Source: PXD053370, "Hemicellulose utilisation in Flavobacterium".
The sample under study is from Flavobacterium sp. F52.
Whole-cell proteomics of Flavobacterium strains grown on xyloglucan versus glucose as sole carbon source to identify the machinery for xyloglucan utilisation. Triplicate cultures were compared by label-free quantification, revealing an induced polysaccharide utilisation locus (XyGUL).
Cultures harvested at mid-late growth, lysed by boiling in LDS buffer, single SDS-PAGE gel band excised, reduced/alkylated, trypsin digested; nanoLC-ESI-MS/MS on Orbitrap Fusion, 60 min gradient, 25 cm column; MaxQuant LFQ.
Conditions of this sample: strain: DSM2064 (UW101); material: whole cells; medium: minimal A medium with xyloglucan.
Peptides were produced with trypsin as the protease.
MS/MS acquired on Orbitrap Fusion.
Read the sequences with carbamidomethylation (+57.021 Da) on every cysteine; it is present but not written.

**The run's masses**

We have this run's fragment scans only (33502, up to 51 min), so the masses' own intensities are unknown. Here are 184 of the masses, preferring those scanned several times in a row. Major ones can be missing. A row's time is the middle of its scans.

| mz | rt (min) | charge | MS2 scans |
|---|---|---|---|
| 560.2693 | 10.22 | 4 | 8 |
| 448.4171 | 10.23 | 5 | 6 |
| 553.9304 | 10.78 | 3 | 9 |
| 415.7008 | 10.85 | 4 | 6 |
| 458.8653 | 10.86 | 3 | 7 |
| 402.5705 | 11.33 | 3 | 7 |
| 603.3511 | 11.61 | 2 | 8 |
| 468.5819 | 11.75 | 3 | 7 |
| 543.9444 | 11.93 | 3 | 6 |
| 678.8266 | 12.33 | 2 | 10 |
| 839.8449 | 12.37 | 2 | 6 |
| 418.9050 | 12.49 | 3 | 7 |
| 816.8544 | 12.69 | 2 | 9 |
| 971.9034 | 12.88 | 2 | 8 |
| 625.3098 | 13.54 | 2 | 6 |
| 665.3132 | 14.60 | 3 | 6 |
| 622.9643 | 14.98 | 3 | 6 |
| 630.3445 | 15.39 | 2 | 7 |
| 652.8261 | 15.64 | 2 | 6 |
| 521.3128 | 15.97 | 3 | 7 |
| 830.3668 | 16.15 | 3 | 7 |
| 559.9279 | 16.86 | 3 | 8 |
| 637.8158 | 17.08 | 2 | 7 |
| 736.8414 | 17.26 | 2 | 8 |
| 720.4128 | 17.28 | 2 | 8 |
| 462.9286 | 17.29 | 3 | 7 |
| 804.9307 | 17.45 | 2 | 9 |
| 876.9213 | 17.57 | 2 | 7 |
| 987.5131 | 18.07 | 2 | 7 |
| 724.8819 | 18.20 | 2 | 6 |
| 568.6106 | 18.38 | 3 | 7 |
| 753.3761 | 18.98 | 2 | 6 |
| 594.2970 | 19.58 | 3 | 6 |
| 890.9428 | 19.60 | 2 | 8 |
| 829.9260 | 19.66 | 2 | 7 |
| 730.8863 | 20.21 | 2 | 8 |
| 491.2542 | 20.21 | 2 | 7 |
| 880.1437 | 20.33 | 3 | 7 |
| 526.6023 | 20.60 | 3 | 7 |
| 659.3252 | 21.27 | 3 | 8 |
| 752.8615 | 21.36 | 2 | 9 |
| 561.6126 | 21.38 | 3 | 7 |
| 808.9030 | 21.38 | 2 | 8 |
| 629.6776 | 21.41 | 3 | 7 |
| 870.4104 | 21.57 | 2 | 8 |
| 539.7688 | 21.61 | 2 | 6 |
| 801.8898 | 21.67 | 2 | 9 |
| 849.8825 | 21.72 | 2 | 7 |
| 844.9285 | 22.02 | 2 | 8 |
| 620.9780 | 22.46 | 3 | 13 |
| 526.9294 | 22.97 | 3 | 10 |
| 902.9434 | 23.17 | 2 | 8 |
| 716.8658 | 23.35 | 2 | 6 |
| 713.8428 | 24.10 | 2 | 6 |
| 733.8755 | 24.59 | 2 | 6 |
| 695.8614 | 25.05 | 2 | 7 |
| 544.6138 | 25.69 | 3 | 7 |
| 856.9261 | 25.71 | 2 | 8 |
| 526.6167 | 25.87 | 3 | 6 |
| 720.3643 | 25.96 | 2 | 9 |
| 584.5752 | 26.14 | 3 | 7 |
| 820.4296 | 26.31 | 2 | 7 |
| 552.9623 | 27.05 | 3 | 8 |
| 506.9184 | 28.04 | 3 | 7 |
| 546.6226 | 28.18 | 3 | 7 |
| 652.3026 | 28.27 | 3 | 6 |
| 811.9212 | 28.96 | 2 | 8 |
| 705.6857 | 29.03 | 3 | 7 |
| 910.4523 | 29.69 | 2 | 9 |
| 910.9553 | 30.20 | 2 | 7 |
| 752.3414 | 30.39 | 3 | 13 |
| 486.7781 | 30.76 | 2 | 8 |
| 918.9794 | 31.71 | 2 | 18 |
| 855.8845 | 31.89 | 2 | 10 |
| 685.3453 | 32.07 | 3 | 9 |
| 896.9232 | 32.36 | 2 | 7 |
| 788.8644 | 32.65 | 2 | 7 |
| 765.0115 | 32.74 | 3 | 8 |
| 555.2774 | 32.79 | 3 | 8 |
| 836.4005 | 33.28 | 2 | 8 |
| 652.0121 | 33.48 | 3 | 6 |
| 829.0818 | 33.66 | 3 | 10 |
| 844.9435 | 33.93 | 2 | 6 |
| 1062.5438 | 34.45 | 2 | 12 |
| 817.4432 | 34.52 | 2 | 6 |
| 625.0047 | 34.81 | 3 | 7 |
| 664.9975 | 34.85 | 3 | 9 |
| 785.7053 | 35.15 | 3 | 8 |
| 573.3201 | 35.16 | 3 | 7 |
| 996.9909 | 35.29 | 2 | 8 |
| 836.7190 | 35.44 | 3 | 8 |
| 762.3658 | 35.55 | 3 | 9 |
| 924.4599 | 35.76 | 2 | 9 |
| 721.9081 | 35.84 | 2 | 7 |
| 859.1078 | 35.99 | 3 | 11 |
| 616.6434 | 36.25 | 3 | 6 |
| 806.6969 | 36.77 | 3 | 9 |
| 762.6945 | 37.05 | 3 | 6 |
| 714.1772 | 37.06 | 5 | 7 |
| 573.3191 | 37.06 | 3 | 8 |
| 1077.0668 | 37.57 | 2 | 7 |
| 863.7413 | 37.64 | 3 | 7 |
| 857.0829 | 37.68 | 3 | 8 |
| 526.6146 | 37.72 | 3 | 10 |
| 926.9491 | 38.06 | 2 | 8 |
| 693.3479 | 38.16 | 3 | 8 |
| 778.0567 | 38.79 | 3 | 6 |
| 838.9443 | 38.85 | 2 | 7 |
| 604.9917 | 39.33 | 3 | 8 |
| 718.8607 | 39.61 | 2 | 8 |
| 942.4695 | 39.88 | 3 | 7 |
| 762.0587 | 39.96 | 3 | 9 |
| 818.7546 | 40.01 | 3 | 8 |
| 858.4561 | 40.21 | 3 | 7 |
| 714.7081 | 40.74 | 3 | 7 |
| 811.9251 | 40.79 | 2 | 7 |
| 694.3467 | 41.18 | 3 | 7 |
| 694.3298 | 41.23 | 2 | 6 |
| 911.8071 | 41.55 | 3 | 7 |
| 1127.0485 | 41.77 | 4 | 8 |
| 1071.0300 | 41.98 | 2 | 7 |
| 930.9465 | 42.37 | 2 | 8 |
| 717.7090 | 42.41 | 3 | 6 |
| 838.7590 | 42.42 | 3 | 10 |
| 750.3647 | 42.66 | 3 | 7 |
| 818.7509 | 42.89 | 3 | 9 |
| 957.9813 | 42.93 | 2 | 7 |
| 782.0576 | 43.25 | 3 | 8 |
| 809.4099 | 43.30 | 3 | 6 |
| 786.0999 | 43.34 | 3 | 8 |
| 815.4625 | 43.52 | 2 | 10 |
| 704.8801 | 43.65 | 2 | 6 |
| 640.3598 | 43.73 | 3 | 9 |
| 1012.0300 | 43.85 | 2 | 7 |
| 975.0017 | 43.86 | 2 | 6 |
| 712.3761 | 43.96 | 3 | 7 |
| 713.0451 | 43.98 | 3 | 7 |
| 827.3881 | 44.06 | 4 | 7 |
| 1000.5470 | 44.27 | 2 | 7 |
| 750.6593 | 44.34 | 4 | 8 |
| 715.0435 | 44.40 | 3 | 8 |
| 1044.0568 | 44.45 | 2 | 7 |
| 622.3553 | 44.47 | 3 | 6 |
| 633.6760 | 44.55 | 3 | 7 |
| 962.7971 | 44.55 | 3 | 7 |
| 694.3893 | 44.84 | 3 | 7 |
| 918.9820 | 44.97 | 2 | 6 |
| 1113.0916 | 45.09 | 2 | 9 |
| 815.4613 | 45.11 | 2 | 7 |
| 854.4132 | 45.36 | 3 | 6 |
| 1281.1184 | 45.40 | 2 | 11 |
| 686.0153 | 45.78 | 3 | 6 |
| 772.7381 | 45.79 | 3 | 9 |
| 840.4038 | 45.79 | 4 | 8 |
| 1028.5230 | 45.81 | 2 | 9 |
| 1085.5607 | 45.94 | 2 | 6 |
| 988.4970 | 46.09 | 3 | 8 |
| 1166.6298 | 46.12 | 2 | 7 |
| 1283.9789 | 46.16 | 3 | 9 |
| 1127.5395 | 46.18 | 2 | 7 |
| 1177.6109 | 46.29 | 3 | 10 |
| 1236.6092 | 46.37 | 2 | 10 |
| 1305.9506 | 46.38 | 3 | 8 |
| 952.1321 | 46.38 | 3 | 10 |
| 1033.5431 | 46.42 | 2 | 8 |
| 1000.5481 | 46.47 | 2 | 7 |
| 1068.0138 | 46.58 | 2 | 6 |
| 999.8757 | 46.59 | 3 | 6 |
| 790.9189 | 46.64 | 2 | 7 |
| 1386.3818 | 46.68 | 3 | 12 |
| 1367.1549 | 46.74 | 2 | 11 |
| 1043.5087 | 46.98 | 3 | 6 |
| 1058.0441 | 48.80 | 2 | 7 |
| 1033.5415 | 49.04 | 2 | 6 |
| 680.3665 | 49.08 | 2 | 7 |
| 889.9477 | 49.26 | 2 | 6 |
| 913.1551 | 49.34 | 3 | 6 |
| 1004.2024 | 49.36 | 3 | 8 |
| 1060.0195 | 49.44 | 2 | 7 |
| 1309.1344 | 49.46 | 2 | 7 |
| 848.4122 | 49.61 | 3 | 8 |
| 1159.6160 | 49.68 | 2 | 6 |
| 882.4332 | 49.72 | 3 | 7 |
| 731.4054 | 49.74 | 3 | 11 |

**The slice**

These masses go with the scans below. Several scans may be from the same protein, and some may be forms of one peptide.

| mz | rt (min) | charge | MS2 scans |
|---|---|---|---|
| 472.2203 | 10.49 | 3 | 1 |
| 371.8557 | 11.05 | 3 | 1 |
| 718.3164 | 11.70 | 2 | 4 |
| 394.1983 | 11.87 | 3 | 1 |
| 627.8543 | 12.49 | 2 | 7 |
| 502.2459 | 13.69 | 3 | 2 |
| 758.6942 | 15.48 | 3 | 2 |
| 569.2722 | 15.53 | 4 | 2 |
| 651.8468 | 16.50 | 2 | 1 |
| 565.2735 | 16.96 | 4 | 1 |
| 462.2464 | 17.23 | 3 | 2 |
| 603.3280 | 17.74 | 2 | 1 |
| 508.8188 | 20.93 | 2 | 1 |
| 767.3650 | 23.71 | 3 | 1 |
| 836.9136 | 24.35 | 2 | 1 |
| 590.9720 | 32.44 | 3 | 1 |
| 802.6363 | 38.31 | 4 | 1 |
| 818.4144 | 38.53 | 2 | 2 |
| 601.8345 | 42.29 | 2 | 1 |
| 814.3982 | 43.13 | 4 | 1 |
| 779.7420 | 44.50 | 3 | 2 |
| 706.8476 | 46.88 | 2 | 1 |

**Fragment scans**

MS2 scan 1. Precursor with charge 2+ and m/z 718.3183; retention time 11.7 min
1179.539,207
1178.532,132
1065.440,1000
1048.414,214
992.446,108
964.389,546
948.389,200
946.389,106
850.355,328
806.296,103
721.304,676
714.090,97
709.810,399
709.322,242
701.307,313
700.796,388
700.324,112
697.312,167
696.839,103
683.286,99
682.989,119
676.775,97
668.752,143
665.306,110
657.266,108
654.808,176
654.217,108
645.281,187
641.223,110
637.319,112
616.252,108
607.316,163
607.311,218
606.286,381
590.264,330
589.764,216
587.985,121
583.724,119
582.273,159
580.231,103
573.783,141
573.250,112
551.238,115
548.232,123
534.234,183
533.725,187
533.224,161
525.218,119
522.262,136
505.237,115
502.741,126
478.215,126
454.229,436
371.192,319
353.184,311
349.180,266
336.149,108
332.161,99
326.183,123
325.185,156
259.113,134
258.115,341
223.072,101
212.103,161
Interpreted peaks: y3-NH3 (332.161) | y3 (349.180) | b3-H2O (353.184) | b3 (371.192) | b4-H2O (454.229) | y9++ (533.224) | y9++ isotope (533.725) | y10++ (589.764) | y5 (606.286) | y11-NH3++ (645.281) | b6-H2O (697.312) | prec-H2O++ (709.322) | prec-NH3++ (709.810) | y6 (721.304) | y7 (850.355) | y8-H2O (946.389) | y8 (964.389) | y9-NH3 (1048.414) | y9 (1065.440) | y10 (1178.532)
Plausible peptides:
1) EQITNEDQESSR, probability 99%

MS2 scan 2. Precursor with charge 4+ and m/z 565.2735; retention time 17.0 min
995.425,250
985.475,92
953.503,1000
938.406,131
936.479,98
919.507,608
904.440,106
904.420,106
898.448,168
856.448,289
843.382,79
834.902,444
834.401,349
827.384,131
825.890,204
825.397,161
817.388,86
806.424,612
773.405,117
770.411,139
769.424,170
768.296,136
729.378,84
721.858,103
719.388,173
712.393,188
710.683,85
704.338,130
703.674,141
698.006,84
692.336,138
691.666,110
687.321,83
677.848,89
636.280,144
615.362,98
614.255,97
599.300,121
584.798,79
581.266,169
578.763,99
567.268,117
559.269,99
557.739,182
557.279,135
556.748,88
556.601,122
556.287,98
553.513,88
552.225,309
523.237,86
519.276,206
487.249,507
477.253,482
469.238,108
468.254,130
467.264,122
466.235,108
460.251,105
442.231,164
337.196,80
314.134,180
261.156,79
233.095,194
Interpreted peaks: a2 (233.095) | y2 (261.156) | internal PES (314.134) | internal KPES (442.231) | y9-H2O++ (468.254) | y4-H2O (469.238) | y9++ (477.253) | y4 (487.249) | y15+++ (556.601) | y11++ (584.798) | y16+++ (599.300) | internal PESWN (614.255) | y12++ (677.848) | y6 (712.393) | y7 (769.424) | b7 (817.388) | y15-H2O++ (825.397) | y15-NH3++ (825.890) | y15++ (834.401) | y15++ isotope (834.902) | y8 (856.448) | y16++ (898.448) | b8 (904.420) | y9-NH3 (936.479) | y9 (953.503)
Plausible peptides:
1) METTKPESWNTPSGPKPENK, probability 99%

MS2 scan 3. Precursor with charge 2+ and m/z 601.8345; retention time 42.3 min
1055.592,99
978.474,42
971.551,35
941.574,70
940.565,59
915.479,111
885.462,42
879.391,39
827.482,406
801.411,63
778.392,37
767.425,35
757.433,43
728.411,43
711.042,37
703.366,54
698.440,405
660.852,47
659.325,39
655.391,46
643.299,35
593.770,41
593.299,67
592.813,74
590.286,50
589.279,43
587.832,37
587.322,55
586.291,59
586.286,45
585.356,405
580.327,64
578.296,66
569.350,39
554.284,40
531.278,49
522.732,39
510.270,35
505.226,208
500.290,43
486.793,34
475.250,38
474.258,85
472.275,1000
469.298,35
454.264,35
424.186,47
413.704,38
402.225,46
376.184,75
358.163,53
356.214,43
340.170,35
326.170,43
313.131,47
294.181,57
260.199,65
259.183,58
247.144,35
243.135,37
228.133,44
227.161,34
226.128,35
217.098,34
Interpreted peaks: internal LE (243.135) | internal IPD (326.170) | internal LEI (356.214) | b3 (376.184) | y4-H2O (454.264) | internal LEII (469.298) | y4 (472.275) | b4 (505.226) | y5 (585.356) | y6 (698.440) | y7 (827.482) | y8 (940.565) | y8 isotope (941.574) | y9 (1055.592)
Plausible peptides:
1) FDLEIIPDIK, probability 99%

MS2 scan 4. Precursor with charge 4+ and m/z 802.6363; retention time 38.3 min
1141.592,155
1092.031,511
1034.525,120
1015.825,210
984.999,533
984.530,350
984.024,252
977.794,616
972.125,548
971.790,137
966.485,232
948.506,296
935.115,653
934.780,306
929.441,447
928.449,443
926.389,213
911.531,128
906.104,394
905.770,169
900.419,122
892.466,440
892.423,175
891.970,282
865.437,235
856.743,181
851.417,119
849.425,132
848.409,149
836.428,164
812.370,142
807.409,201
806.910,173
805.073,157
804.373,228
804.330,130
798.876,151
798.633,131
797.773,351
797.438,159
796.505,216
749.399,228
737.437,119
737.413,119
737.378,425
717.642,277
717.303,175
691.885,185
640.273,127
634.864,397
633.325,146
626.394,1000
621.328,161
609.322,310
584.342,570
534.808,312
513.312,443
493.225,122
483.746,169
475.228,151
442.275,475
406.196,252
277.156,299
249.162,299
Interpreted peaks: a2 (249.162) | b2 (277.156) | b3 (406.196) | y8++ (483.746) | b4 (493.225) | y5 (609.322) | y6 (737.378) | y7-NH3 (848.409) | y24+++ (856.743) | y7 (865.437) | y25+++ (905.770) | y25+++ isotope (906.104) | b8 (926.389) | y17++ (928.449) | y26+++ (934.780) | y26+++ isotope (935.115) | y8 (966.485) | y27+++ (977.794) | y18++ (984.999) | y19++ (1034.525) | y20++ (1092.031)
Plausible peptides:
1) YLESFGDNVDVLGVHHSTGDVTQQSFDIK, probability 90%
Further peaks fit a co-eluting peptide: MKDEKPLILVTNDDGILAPGIR, charge 3, m/z 803.44; its peaks: y4 (442.275) | y5 (513.312) | y6 (626.394) | y8 (796.505) | y9 (911.531)

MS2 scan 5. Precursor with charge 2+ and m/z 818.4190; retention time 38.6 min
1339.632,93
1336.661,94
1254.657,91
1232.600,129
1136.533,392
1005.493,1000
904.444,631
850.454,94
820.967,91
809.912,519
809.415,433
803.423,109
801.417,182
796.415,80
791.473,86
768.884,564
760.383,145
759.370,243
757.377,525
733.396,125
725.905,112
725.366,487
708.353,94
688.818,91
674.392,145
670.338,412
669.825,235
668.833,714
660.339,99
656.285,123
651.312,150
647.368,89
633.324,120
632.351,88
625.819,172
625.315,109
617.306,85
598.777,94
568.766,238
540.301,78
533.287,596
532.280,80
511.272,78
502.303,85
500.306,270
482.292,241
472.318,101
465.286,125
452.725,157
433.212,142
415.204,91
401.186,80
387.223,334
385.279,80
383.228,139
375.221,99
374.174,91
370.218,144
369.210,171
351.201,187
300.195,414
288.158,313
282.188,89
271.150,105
Interpreted peaks: b3 (300.195) | b4-H2O (369.210) | b4 (387.223) | internal SLMT (433.212) | y7++ (452.725) | b5-H2O (482.292) | b5 (500.306) | y4 (533.287) | y9++ (568.766) | y10++ (625.315) | y11++ (668.833) | y5 (670.338) | y12++ (725.366) | y6 (757.377) | y13-NH3++ (760.383) | y13++ (768.884) | prec-H2O++ (809.415) | prec-NH3++ (809.912) | y7 (904.444) | y8 (1005.493) | y9 (1136.533) | y10-NH3 (1232.600) | y11 (1336.661)
Plausible peptides:
1) VSLSLMTFSHQMVR, probability 99%

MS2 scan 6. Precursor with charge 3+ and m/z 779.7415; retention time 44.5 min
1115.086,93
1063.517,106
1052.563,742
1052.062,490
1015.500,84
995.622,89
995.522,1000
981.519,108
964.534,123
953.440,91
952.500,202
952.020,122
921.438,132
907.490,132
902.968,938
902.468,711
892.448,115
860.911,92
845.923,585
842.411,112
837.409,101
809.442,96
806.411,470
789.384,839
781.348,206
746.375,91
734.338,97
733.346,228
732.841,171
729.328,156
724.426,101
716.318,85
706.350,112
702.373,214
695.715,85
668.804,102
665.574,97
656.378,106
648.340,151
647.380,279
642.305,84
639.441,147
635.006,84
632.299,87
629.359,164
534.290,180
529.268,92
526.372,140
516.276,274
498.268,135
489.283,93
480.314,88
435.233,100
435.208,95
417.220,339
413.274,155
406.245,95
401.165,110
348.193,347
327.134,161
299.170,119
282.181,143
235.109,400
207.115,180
Interpreted peaks: a2 (207.115) | b2 (235.109) | internal LQG (299.170) | b3 (348.193) | internal DPST (401.165) | y3 (406.245) | internal ISVL (413.274) | b4-H2O (417.220) | b5-H2O (516.276) | b5 (534.290) | b6-H2O (629.359) | b6 (647.380) | y12++ (668.804) | y13++ (732.841) | y13++ isotope (733.346) | y14++ (789.384) | y7 (806.411) | y15-NH3++ (837.409) | y15++ (845.923) | y16++ (902.468) | y16++ isotope (902.968) | y8 (921.438) | y17++ (952.020) | y18++ (995.522) | y19++ (1052.062) | y19++ isotope (1052.563)
Plausible peptides:
1) SFISVLILQGMINDPSTDMKK, probability 99%

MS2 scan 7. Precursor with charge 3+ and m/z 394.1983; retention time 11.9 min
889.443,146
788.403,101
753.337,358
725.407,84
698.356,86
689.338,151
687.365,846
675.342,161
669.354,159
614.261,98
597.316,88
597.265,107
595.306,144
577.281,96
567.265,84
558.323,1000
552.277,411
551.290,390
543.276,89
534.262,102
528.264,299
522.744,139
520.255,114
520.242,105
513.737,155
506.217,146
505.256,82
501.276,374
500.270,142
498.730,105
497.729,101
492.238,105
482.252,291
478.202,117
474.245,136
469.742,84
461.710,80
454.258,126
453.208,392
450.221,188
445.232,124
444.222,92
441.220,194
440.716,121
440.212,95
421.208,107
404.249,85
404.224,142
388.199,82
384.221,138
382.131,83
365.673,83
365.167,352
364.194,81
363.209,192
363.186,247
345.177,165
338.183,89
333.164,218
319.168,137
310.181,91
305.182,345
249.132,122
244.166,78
Interpreted peaks: y2 (310.181) | prec-H2O+++ (388.199) | y3-NH3 (421.208) | y7++ (441.220) | b5-NH3 (482.252) | y8++ (498.730) | y6 (753.337)
Plausible peptides:
1) ALDKADEQYK, probability 90%

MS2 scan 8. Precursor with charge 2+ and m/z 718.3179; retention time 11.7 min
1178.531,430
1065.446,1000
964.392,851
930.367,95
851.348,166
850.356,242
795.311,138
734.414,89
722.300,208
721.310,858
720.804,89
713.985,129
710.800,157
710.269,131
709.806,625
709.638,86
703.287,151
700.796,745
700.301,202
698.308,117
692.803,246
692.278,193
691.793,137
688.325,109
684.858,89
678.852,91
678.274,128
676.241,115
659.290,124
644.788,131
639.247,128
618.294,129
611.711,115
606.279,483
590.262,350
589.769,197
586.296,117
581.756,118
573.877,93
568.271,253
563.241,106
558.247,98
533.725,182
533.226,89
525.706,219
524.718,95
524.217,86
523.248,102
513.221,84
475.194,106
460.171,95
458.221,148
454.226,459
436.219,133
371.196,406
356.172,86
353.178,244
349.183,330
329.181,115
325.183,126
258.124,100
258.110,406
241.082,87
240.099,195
Same precursor as scan 1 and at about the same time. Shared peaks include that scan's y5, y6, y7, y8, y9, y9++, y10 and y10++.
Interpreted peaks: b2-H2O (240.099) | b2-NH3 (241.082) | b2 (258.110) | internal ITN (329.181) | y3 (349.183) | b3-H2O (353.178) | b3 (371.196) | b4-H2O (454.226) | internal TNED (460.171) | y9-H2O++ (524.217) | y9-NH3++ (524.718) | y9++ (533.226) | b5-H2O (568.271) | y10++ (589.769) | y5 (606.279) | y11-H2O++ (644.788) | prec-NH3++ (709.806) | y6 (721.310) | y7 (850.356) | y8 (964.392) | y9 (1065.446) | y10 (1178.531)
Plausible peptides:
1) EQITNEDQESSR, probability 99%

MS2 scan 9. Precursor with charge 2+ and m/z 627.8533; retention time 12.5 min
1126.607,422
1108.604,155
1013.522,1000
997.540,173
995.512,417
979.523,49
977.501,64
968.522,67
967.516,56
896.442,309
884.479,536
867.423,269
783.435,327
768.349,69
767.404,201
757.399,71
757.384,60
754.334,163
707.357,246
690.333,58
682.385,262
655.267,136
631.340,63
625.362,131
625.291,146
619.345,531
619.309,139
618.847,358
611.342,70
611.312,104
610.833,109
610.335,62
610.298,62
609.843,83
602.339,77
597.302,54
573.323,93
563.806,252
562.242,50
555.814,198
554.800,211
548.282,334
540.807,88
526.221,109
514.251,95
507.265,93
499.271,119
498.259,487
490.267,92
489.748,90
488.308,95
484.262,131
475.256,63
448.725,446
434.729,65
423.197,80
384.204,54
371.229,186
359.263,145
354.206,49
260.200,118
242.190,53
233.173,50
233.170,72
Interpreted peaks: y2 (260.200) | b3-NH3 (354.206) | y3 (359.263) | b3 (371.229) | b7++ (384.204) | internal GHEV (423.197) | b8++ (448.725) | y4 (488.308) | b9-NH3++ (489.748) | b9++ (498.259) | y9++ (507.265) | b10++ (554.800) | y10++ (563.806) | b5 (573.323) | prec-H2O++ (618.847) | prec-NH3++ (619.345) | y5 (625.362) | y6 (682.385) | b7 (767.404) | y7 (783.435) | y8 (884.479) | b8 (896.442) | a9 (967.516) | a9 isotope (968.522) | b9-H2O (977.501) | b9 (995.512) | y9 (1013.522) | b10 (1108.604) | y10 (1126.607)
Plausible peptides:
1) KLETTGHEVLK, probability 99%

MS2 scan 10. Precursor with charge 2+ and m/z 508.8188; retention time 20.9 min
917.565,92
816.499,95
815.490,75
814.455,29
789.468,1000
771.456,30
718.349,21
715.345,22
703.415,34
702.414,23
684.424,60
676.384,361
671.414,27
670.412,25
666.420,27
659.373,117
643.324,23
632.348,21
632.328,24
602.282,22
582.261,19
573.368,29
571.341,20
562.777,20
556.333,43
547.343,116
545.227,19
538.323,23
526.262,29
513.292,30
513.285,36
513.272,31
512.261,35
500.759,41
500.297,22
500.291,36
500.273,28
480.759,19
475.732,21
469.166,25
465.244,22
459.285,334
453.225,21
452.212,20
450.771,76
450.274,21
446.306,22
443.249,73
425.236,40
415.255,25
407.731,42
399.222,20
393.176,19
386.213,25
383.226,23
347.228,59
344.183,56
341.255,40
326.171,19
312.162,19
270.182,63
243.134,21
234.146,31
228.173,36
Interpreted peaks: b2 (228.173) | y2 (234.146) | internal LE (243.134) | internal LET-H2O (326.171) | b3 (341.255) | internal LET (344.183) | y3 (347.228) | y8-H2O++ (450.274) | y8-NH3++ (450.771) | y8++ (459.285) | y5 (547.343) | b5 (571.341) | b6 (670.412) | y6 (676.384) | y7-H2O (771.456) | y7 (789.468) | y8 (917.565)
Plausible peptides:
1) VKLETVLSK, probability 99%
Further peaks fit a co-eluting peptide: SIIENALKK, charge 2, m/z 508.31; its peaks: b4 (443.249) | y5 (573.368) | y6 (702.414) | y7 (815.490)

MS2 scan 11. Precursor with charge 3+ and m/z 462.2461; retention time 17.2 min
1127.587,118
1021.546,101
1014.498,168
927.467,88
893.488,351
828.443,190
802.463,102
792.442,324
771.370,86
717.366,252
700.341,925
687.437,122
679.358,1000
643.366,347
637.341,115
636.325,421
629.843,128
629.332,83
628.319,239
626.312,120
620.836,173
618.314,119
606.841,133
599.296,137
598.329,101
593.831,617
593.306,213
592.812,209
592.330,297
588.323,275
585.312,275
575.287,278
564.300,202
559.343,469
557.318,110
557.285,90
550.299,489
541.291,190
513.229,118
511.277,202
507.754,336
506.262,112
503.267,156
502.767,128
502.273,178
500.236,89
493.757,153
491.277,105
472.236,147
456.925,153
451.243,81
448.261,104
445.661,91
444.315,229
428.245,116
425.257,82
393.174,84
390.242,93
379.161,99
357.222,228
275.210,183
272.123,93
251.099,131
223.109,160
Interpreted peaks: y2 (275.210) | internal SYQ (379.161) | internal YQT (393.174) | y4 (491.277) | y9-H2O++ (502.273) | y9-NH3++ (502.767) | y9-NH3++ isotope (503.267) | internal YQTL (506.262) | y9++ (511.277) | b5-H2O (575.287) | y5 (592.330) | y10++ (592.812) | y11++ (636.325) | y6 (679.358) | y7 (792.442) | y8 (893.488) | y9 (1021.546)
Plausible peptides:
1) ISYQTLSTTDKK, probability 99%
Further peaks fit a co-eluting peptide: TVRPMDKDAILK, charge 3, m/z 462.93; its peaks: b3 (357.222) | y4 (444.315) | y5 (559.343) | b5 (585.312) | y6 (687.437) | b6 (700.341) | y7 (802.463) | b9 (1014.498) | b10 (1127.587)

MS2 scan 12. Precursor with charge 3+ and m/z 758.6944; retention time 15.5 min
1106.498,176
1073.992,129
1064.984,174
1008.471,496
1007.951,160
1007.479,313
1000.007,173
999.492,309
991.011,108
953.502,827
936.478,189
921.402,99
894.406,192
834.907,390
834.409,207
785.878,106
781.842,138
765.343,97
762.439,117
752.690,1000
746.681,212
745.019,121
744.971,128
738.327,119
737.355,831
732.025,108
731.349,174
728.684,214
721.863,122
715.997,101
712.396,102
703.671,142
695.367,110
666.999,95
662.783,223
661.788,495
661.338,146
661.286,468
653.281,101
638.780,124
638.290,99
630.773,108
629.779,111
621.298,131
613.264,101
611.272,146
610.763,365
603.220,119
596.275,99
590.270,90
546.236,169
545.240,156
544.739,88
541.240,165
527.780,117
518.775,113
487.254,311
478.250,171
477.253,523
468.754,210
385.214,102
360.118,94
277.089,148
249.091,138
Compared with scan 2, the neutral mass is about 16.00 Da heavier. Shared peaks include that scan's y4, y6, y9, y9++ and y15++.
Interpreted peaks: a2 (249.091) | b2 (277.089) | b3-H2O (360.118) | y7++ (385.214) | y9++ (477.253) | y4 (487.254) | y10-H2O++ (518.775) | y10++ (527.780) | b9-H2O++ (544.739) | b9-NH3++ (545.240) | b10++ (610.763) | b11++ (661.286) | b11++ isotope (661.788) | y6-NH3 (695.367) | y6 (712.396) | prec-H2O+++ (752.690) | b14++ (781.842) | y14++ (785.878) | y15++ (834.409) | y15++ isotope (834.907) | b16++ (894.406) | y9-NH3 (936.478) | y9 (953.502) | y18++ (999.492) | b18++ (1007.479) | b9 (1106.498)
Plausible peptides:
1) M[Oxidation]ETTKPESWNTPSGPKPENK, probability 99%

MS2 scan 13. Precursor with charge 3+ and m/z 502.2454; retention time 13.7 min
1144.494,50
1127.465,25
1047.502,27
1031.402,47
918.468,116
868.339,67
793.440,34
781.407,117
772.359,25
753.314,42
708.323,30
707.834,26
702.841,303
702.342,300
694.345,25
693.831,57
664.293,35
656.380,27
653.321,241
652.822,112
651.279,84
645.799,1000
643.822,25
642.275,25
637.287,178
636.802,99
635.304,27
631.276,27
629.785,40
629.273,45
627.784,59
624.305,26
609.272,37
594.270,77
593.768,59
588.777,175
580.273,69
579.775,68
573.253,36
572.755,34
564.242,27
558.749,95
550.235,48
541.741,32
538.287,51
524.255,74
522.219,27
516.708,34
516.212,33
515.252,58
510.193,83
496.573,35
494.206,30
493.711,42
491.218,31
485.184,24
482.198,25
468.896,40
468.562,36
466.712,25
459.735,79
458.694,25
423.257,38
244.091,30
Interpreted peaks: internal NE (244.091) | y3 (423.257) | y7++ (459.735) | y11+++ (468.562) | y11+++ isotope (468.896) | prec-NH3+++ (496.573) | internal NEEH (510.193) | y8-H2O++ (515.252) | internal KDDY (522.219) | y8++ (524.255) | y4 (538.287) | b9++ (541.741) | y9-H2O++ (579.775) | y9-NH3++ (580.273) | y9++ (588.777) | y5-H2O (635.304) | y10-H2O++ (636.802) | y10-NH3++ (637.287) | y10++ (645.799) | y5 (653.321) | y11-NH3++ (693.831) | y11++ (702.342) | y11++ isotope (702.841) | y6 (781.407) | y7 (918.468) | y8 (1047.502)
Plausible peptides:
1) TLNEEHKDDYLK, probability 99%

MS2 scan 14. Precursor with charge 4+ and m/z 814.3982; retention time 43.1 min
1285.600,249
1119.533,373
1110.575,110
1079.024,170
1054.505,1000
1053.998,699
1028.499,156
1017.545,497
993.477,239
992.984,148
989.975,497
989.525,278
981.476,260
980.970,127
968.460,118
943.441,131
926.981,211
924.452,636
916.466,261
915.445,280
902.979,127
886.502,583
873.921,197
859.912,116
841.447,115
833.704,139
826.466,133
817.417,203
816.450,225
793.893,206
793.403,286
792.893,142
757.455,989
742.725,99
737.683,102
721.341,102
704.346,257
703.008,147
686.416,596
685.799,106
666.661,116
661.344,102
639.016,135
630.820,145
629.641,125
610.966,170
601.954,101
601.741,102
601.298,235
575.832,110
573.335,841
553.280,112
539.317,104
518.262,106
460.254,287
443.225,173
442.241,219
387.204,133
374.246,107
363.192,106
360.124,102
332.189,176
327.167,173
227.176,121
Interpreted peaks: internal LL (227.176) | y3 (332.189) | b3 (374.246) | y4-H2O (442.241) | y4-NH3 (443.225) | y4 (460.254) | y5 (573.335) | y6 (686.416) | b19+++ (703.008) | y12++ (704.346) | y7 (757.455) | b16++ (873.921) | y8 (886.502) | b17-H2O++ (915.445) | b17++ (924.452) | b18-H2O++ (980.970) | b18-NH3++ (981.476) | b18++ (989.975) | y9 (1017.545) | b19++ (1053.998) | b19++ isotope (1054.505) | b20++ (1119.533)
Plausible peptides:
1) FLLIHGSGDDNVHVQNTMQMMEALIQANK, probability 90%

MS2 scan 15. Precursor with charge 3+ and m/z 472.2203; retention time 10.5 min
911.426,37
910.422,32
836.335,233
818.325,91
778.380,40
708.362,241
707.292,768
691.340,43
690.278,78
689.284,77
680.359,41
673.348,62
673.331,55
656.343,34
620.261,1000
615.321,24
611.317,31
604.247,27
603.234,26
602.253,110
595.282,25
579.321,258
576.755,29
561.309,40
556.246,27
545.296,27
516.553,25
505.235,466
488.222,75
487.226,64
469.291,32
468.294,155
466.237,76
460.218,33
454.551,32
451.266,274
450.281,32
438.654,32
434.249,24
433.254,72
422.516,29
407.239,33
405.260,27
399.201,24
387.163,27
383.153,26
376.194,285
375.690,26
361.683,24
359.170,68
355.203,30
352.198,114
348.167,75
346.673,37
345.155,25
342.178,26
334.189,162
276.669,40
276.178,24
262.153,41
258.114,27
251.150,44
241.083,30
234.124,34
Interpreted peaks: b2 (251.150) | y2 (262.153) | b3-H2O (334.189) | b3 (352.198) | y3-NH3 (359.170) | y3 (376.194) | b4-H2O (433.254) | b4 (451.266) | internal HTVQ (466.237) | y4-H2O (487.226) | y4 (505.235) | b5-H2O (561.309) | b5 (579.321) | y5-H2O (602.253) | y5-NH3 (603.234) | y5 (620.261) | y6-H2O (689.284) | b6-NH3 (691.340) | y6 (707.292) | b6 (708.362) | b7-NH3 (778.380) | y7-H2O (818.325) | y7 (836.335) | b8 (910.422) | b8 isotope (911.426)
Plausible peptides:
1) IHTVQESDENSR, probability 99%

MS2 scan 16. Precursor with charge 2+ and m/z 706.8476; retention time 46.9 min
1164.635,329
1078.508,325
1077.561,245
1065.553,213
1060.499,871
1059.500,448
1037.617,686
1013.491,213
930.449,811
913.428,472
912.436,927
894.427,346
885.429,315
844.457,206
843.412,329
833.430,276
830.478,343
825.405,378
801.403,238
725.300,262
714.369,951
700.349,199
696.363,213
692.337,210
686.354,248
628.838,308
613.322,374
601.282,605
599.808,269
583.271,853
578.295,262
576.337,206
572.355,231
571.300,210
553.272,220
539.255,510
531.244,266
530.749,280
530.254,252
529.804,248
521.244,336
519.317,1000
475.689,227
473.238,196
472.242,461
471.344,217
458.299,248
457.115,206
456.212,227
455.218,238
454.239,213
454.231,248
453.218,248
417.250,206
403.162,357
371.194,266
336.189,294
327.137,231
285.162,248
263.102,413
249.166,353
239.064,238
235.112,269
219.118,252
Interpreted peaks: y3 (336.189) | internal LQE (371.194) | internal SFFA (453.218) | b4-H2O (454.231) | b4-NH3 (455.218) | b4 (472.242) | b5-H2O (583.271) | b5 (601.282) | b6-H2O (696.363) | b6 (714.369) | b7-H2O (825.405) | b7 (843.412) | b8-H2O (912.436) | b8-NH3 (913.428) | b8 (930.449) | b9-H2O (1059.500) | b9-NH3 (1060.499)
Plausible peptides:
1) ETLQELESFFAV, probability 99%

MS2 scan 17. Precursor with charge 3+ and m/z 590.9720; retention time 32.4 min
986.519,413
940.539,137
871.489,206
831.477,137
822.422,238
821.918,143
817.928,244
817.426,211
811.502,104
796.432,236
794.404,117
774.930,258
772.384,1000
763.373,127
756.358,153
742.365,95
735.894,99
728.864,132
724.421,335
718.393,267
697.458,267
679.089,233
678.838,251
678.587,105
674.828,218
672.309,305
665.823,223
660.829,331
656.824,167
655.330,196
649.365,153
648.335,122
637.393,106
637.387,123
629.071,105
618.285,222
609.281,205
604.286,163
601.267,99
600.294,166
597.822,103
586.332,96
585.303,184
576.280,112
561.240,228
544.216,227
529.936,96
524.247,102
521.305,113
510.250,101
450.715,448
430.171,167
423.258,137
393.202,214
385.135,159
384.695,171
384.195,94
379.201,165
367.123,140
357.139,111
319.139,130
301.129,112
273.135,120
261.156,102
Interpreted peaks: a2 (273.135) | b2 (301.129) | b6-H2O++ (384.195) | b6++ (393.202) | y3 (423.258) | b3 (430.171) | b7++ (450.715) | b8++ (524.247) | b4 (544.216) | prec-NH3+++ (585.303) | b10-H2O++ (609.281) | b10++ (618.285) | y5 (637.393) | b11-H2O++ (665.823) | b5 (672.309) | b11++ (674.828) | y6 (724.421) | y12++ (735.894) | b12++ (756.358) | y13++ (817.426) | y13++ isotope (817.928) | y7 (871.489) | y8 (986.519)
Plausible peptides:
1) HYENKLDFSTLYIK, probability 99%

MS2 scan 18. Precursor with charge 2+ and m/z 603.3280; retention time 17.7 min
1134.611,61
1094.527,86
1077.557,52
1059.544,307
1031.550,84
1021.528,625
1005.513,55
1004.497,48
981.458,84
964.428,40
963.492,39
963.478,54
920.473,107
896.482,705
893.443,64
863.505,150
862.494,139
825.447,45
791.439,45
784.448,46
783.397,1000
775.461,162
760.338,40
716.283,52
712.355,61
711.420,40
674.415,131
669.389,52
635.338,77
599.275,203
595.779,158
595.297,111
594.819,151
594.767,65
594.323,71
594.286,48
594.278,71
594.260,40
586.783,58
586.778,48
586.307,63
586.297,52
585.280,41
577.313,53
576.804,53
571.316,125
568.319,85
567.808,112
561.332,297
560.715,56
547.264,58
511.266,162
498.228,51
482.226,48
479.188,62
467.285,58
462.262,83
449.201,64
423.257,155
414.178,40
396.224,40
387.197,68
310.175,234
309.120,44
Interpreted peaks: y2 (310.175) | internal TER (387.197) | y6++ (396.224) | y3 (423.257) | internal ERPD (498.228) | y8++ (511.266) | y9++ (567.808) | b5 (571.316) | prec-H2O++ (594.323) | prec-NH3++ (594.819) | y5 (635.338) | b7 (783.397) | y6 (791.439) | b8 (896.482) | y7 (920.473) | y8-NH3 (1004.497) | y8 (1021.528) | a9 (1031.550) | b9 (1059.544) | y9 (1134.611)
Plausible peptides:
1) AITERPDLYK, probability 99%

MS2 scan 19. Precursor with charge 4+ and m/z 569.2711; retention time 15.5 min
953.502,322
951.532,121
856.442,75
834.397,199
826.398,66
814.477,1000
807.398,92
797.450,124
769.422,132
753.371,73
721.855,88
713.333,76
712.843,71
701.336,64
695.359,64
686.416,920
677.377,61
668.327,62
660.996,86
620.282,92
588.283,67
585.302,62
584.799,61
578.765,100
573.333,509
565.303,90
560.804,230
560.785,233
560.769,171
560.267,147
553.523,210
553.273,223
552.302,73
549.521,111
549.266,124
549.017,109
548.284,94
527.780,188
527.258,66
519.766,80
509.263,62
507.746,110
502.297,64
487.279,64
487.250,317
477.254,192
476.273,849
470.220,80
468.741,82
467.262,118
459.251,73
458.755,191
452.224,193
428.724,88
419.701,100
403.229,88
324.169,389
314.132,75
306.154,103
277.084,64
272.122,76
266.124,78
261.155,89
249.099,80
The same neutral mass as scan 12, in a different charge state and at about the same time. Shared peaks include that scan's b2, y4, y9, y9++, y10++ and y15++.
Interpreted peaks: y2 (261.155) | b2 (277.084) | b3-CH4SO (314.132) | y8++ (428.724) | y12+++ (452.224) | internal PSGPK (467.262) | y9-NH3++ (468.741) | y4-NH3 (470.220) | y9++ (477.254) | y4 (487.250) | y10++ (527.780) | prec-CH4SO++++ (553.273) | prec-CH4SO++++ isotope (553.523) | y11++ (584.799) | y11++ isotope (585.302) | y6-NH3 (695.359) | y13-NH3++ (712.843) | y7 (769.422) | y15++ (834.397) | y8 (856.442) | y9 (953.502)
Plausible peptides:
1) M[Oxidation]ETTKPESWNTPSGPKPENK, probability 99%
Further peaks fit a co-eluting peptide: SVHQIAVVER, charge 2, m/z 569.32; its peaks: y3 (403.229) | y4 (502.297) | b5 (565.303) | y5 (573.333) | y6 (686.416) | y7 (814.477) | y8 (951.532)

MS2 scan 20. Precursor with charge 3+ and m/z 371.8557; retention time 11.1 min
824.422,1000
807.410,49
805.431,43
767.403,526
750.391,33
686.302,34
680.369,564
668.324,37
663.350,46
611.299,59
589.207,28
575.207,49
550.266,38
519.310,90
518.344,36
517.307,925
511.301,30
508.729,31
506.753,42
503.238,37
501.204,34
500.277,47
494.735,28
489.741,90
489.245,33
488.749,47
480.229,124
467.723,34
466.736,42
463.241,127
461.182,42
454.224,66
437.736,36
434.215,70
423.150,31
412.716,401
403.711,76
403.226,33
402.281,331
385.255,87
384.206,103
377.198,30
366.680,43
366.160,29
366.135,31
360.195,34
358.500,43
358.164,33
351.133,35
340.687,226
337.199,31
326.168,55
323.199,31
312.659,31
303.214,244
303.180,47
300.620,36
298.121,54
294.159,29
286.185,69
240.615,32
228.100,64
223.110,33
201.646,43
Interpreted peaks: y3++ (201.646) | y2-NH3 (286.185) | y2 (303.214) | y5++ (340.687) | y6++ (384.206) | y3-NH3 (385.255) | y3 (402.281) | y7-H2O++ (403.711) | y7++ (412.716) | internal GSYD (423.150) | y8++ (463.241) | y4-NH3 (500.277) | y9++ (506.753) | y4 (517.307) | y5-NH3 (663.350) | y5 (680.369) | y6 (767.403) | y7 (824.422)
Plausible peptides:
1) TSTGSYDVKR, probability 99%

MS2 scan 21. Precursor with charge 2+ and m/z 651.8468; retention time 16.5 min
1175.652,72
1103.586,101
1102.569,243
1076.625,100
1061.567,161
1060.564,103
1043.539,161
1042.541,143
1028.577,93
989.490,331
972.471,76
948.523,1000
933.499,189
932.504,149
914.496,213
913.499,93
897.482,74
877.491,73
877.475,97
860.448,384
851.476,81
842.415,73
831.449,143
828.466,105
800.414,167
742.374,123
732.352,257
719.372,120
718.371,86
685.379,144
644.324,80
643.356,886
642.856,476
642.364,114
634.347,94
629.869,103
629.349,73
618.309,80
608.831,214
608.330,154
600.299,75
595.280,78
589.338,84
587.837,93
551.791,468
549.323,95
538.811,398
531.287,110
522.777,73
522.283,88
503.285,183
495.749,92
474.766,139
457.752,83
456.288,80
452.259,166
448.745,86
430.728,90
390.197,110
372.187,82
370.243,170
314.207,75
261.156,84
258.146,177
Interpreted peaks: y2 (261.156) | b3 (314.207) | y3-H2O (372.187) | y3 (390.197) | y7++ (430.728) | b8-NH3++ (448.745) | y4 (503.285) | y9++ (551.791) | y5-H2O (600.299) | y10++ (608.330) | y10++ isotope (608.831) | y5 (618.309) | y6 (732.352) | b7 (800.414) | y7 (860.448) | b8 (913.499) | y8-NH3 (972.471) | y8 (989.490) | b9 (1042.541) | b9 isotope (1043.539) | y9 (1102.569)
Plausible peptides:
1) SLLEKNDIENK, probability 99%
Further peaks fit a co-eluting peptide: KLQTIENSIQK, charge 2, m/z 651.37; its peaks: b3 (370.243) | y6 (718.371) | b8 (914.496) | y8 (932.504) | y9 (1060.564)

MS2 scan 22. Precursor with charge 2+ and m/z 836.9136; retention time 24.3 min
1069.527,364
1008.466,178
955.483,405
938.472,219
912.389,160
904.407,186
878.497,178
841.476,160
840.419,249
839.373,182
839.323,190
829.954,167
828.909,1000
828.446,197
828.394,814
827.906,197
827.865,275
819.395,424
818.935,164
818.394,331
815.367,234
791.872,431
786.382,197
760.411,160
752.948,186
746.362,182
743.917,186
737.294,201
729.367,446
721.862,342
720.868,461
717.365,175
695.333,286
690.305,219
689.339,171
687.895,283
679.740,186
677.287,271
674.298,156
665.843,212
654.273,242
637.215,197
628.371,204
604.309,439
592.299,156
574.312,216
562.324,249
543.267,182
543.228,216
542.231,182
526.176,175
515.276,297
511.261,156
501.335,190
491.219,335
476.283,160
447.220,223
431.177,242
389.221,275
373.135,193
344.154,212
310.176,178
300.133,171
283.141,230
Interpreted peaks: b3 (344.154) | b4 (491.219) | b5 (604.309) | y12-NH3++ (720.868) | y12++ (729.367) | y13++ (786.382) | b7-NH3 (815.367) | prec-H2O++ (827.906) | prec-NH3++ (828.394) | y8-NH3 (938.472) | y8 (955.483) | y9 (1069.527)
Plausible peptides:
1) TNQFLNNDHLTVEK, probability 90%

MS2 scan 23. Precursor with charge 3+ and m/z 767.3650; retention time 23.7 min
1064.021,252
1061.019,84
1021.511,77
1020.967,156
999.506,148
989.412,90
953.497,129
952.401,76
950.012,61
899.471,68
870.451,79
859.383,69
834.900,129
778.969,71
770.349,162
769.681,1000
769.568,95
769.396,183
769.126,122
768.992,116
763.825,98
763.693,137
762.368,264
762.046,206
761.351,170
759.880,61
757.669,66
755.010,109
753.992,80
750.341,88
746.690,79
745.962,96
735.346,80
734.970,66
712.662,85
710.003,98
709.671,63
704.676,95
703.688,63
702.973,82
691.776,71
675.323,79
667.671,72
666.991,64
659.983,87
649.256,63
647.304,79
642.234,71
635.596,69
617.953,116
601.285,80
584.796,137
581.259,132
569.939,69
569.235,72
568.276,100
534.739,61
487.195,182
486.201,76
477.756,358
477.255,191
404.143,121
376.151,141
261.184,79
Against scan 2, the neutral mass is about 42.01 Da heavier. The peaks in common include scan 2's y9, y9++ and y11++. Moved by the same mass: that scan's b7 to 859.383.
Interpreted peaks: a3 (376.151) | b3 (404.143) | y9++ (477.255) | b4-H2O (487.195) | y11++ (584.796) | prec-H2O+++ (761.351) | b7 (859.383) | y9 (953.497) | y18++ (999.506) | y19++ (1064.021)
Plausible peptides:
1) [Acetyl]-METTKPESWNTPSGPKPENK, probability 90%

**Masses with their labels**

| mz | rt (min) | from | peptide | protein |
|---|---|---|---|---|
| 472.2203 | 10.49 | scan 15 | IHTVQESDENSR | - |
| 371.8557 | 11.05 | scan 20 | TSTGSYDVKR | - |
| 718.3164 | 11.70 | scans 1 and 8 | EQITNEDQESSR | - |
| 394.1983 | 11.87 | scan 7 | ALDKADEQYK | - |
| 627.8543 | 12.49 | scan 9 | KLETTGHEVLK | - |
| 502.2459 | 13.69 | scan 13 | TLNEEHKDDYLK | - |
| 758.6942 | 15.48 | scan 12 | M[Oxidation]ETTKPESWNTPSGPKPENK | - |
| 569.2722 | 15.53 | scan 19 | M[Oxidation]ETTKPESWNTPSGPKPENK | - |
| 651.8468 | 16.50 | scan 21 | SLLEKNDIENK | - |
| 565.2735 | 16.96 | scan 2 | METTKPESWNTPSGPKPENK | - |
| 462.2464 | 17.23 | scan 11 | ISYQTLSTTDKK | - |
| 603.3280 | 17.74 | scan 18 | AITERPDLYK | - |
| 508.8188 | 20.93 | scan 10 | VKLETVLSK | - |
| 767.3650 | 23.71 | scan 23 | [Acetyl]-METTKPESWNTPSGPKPENK | - |
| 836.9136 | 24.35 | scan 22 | TNQFLNNDHLTVEK | - |
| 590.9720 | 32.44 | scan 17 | HYENKLDFSTLYIK | - |
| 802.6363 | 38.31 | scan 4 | YLESFGDNVDVLGVHHSTGDVTQQSFDIK | - |
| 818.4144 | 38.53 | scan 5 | VSLSLMTFSHQMVR | rlmH |
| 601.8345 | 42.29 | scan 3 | FDLEIIPDIK | rlmH |
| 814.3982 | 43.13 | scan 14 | FLLIHGSGDDNVHVQNTMQMMEALIQANK | - |
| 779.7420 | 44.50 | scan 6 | SFISVLILQGMINDPSTDMKK | - |
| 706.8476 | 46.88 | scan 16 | ETLQELESFFAV | - |

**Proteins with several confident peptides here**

- Scans 3 and 5: 2 peptides of Ribosomal RNA large subunit methyltransferase H (rlmH, A0A444VSA3, Flavobacterium anhuiense). These scans cover residues 33-42 and 122-135 of its 157 residues.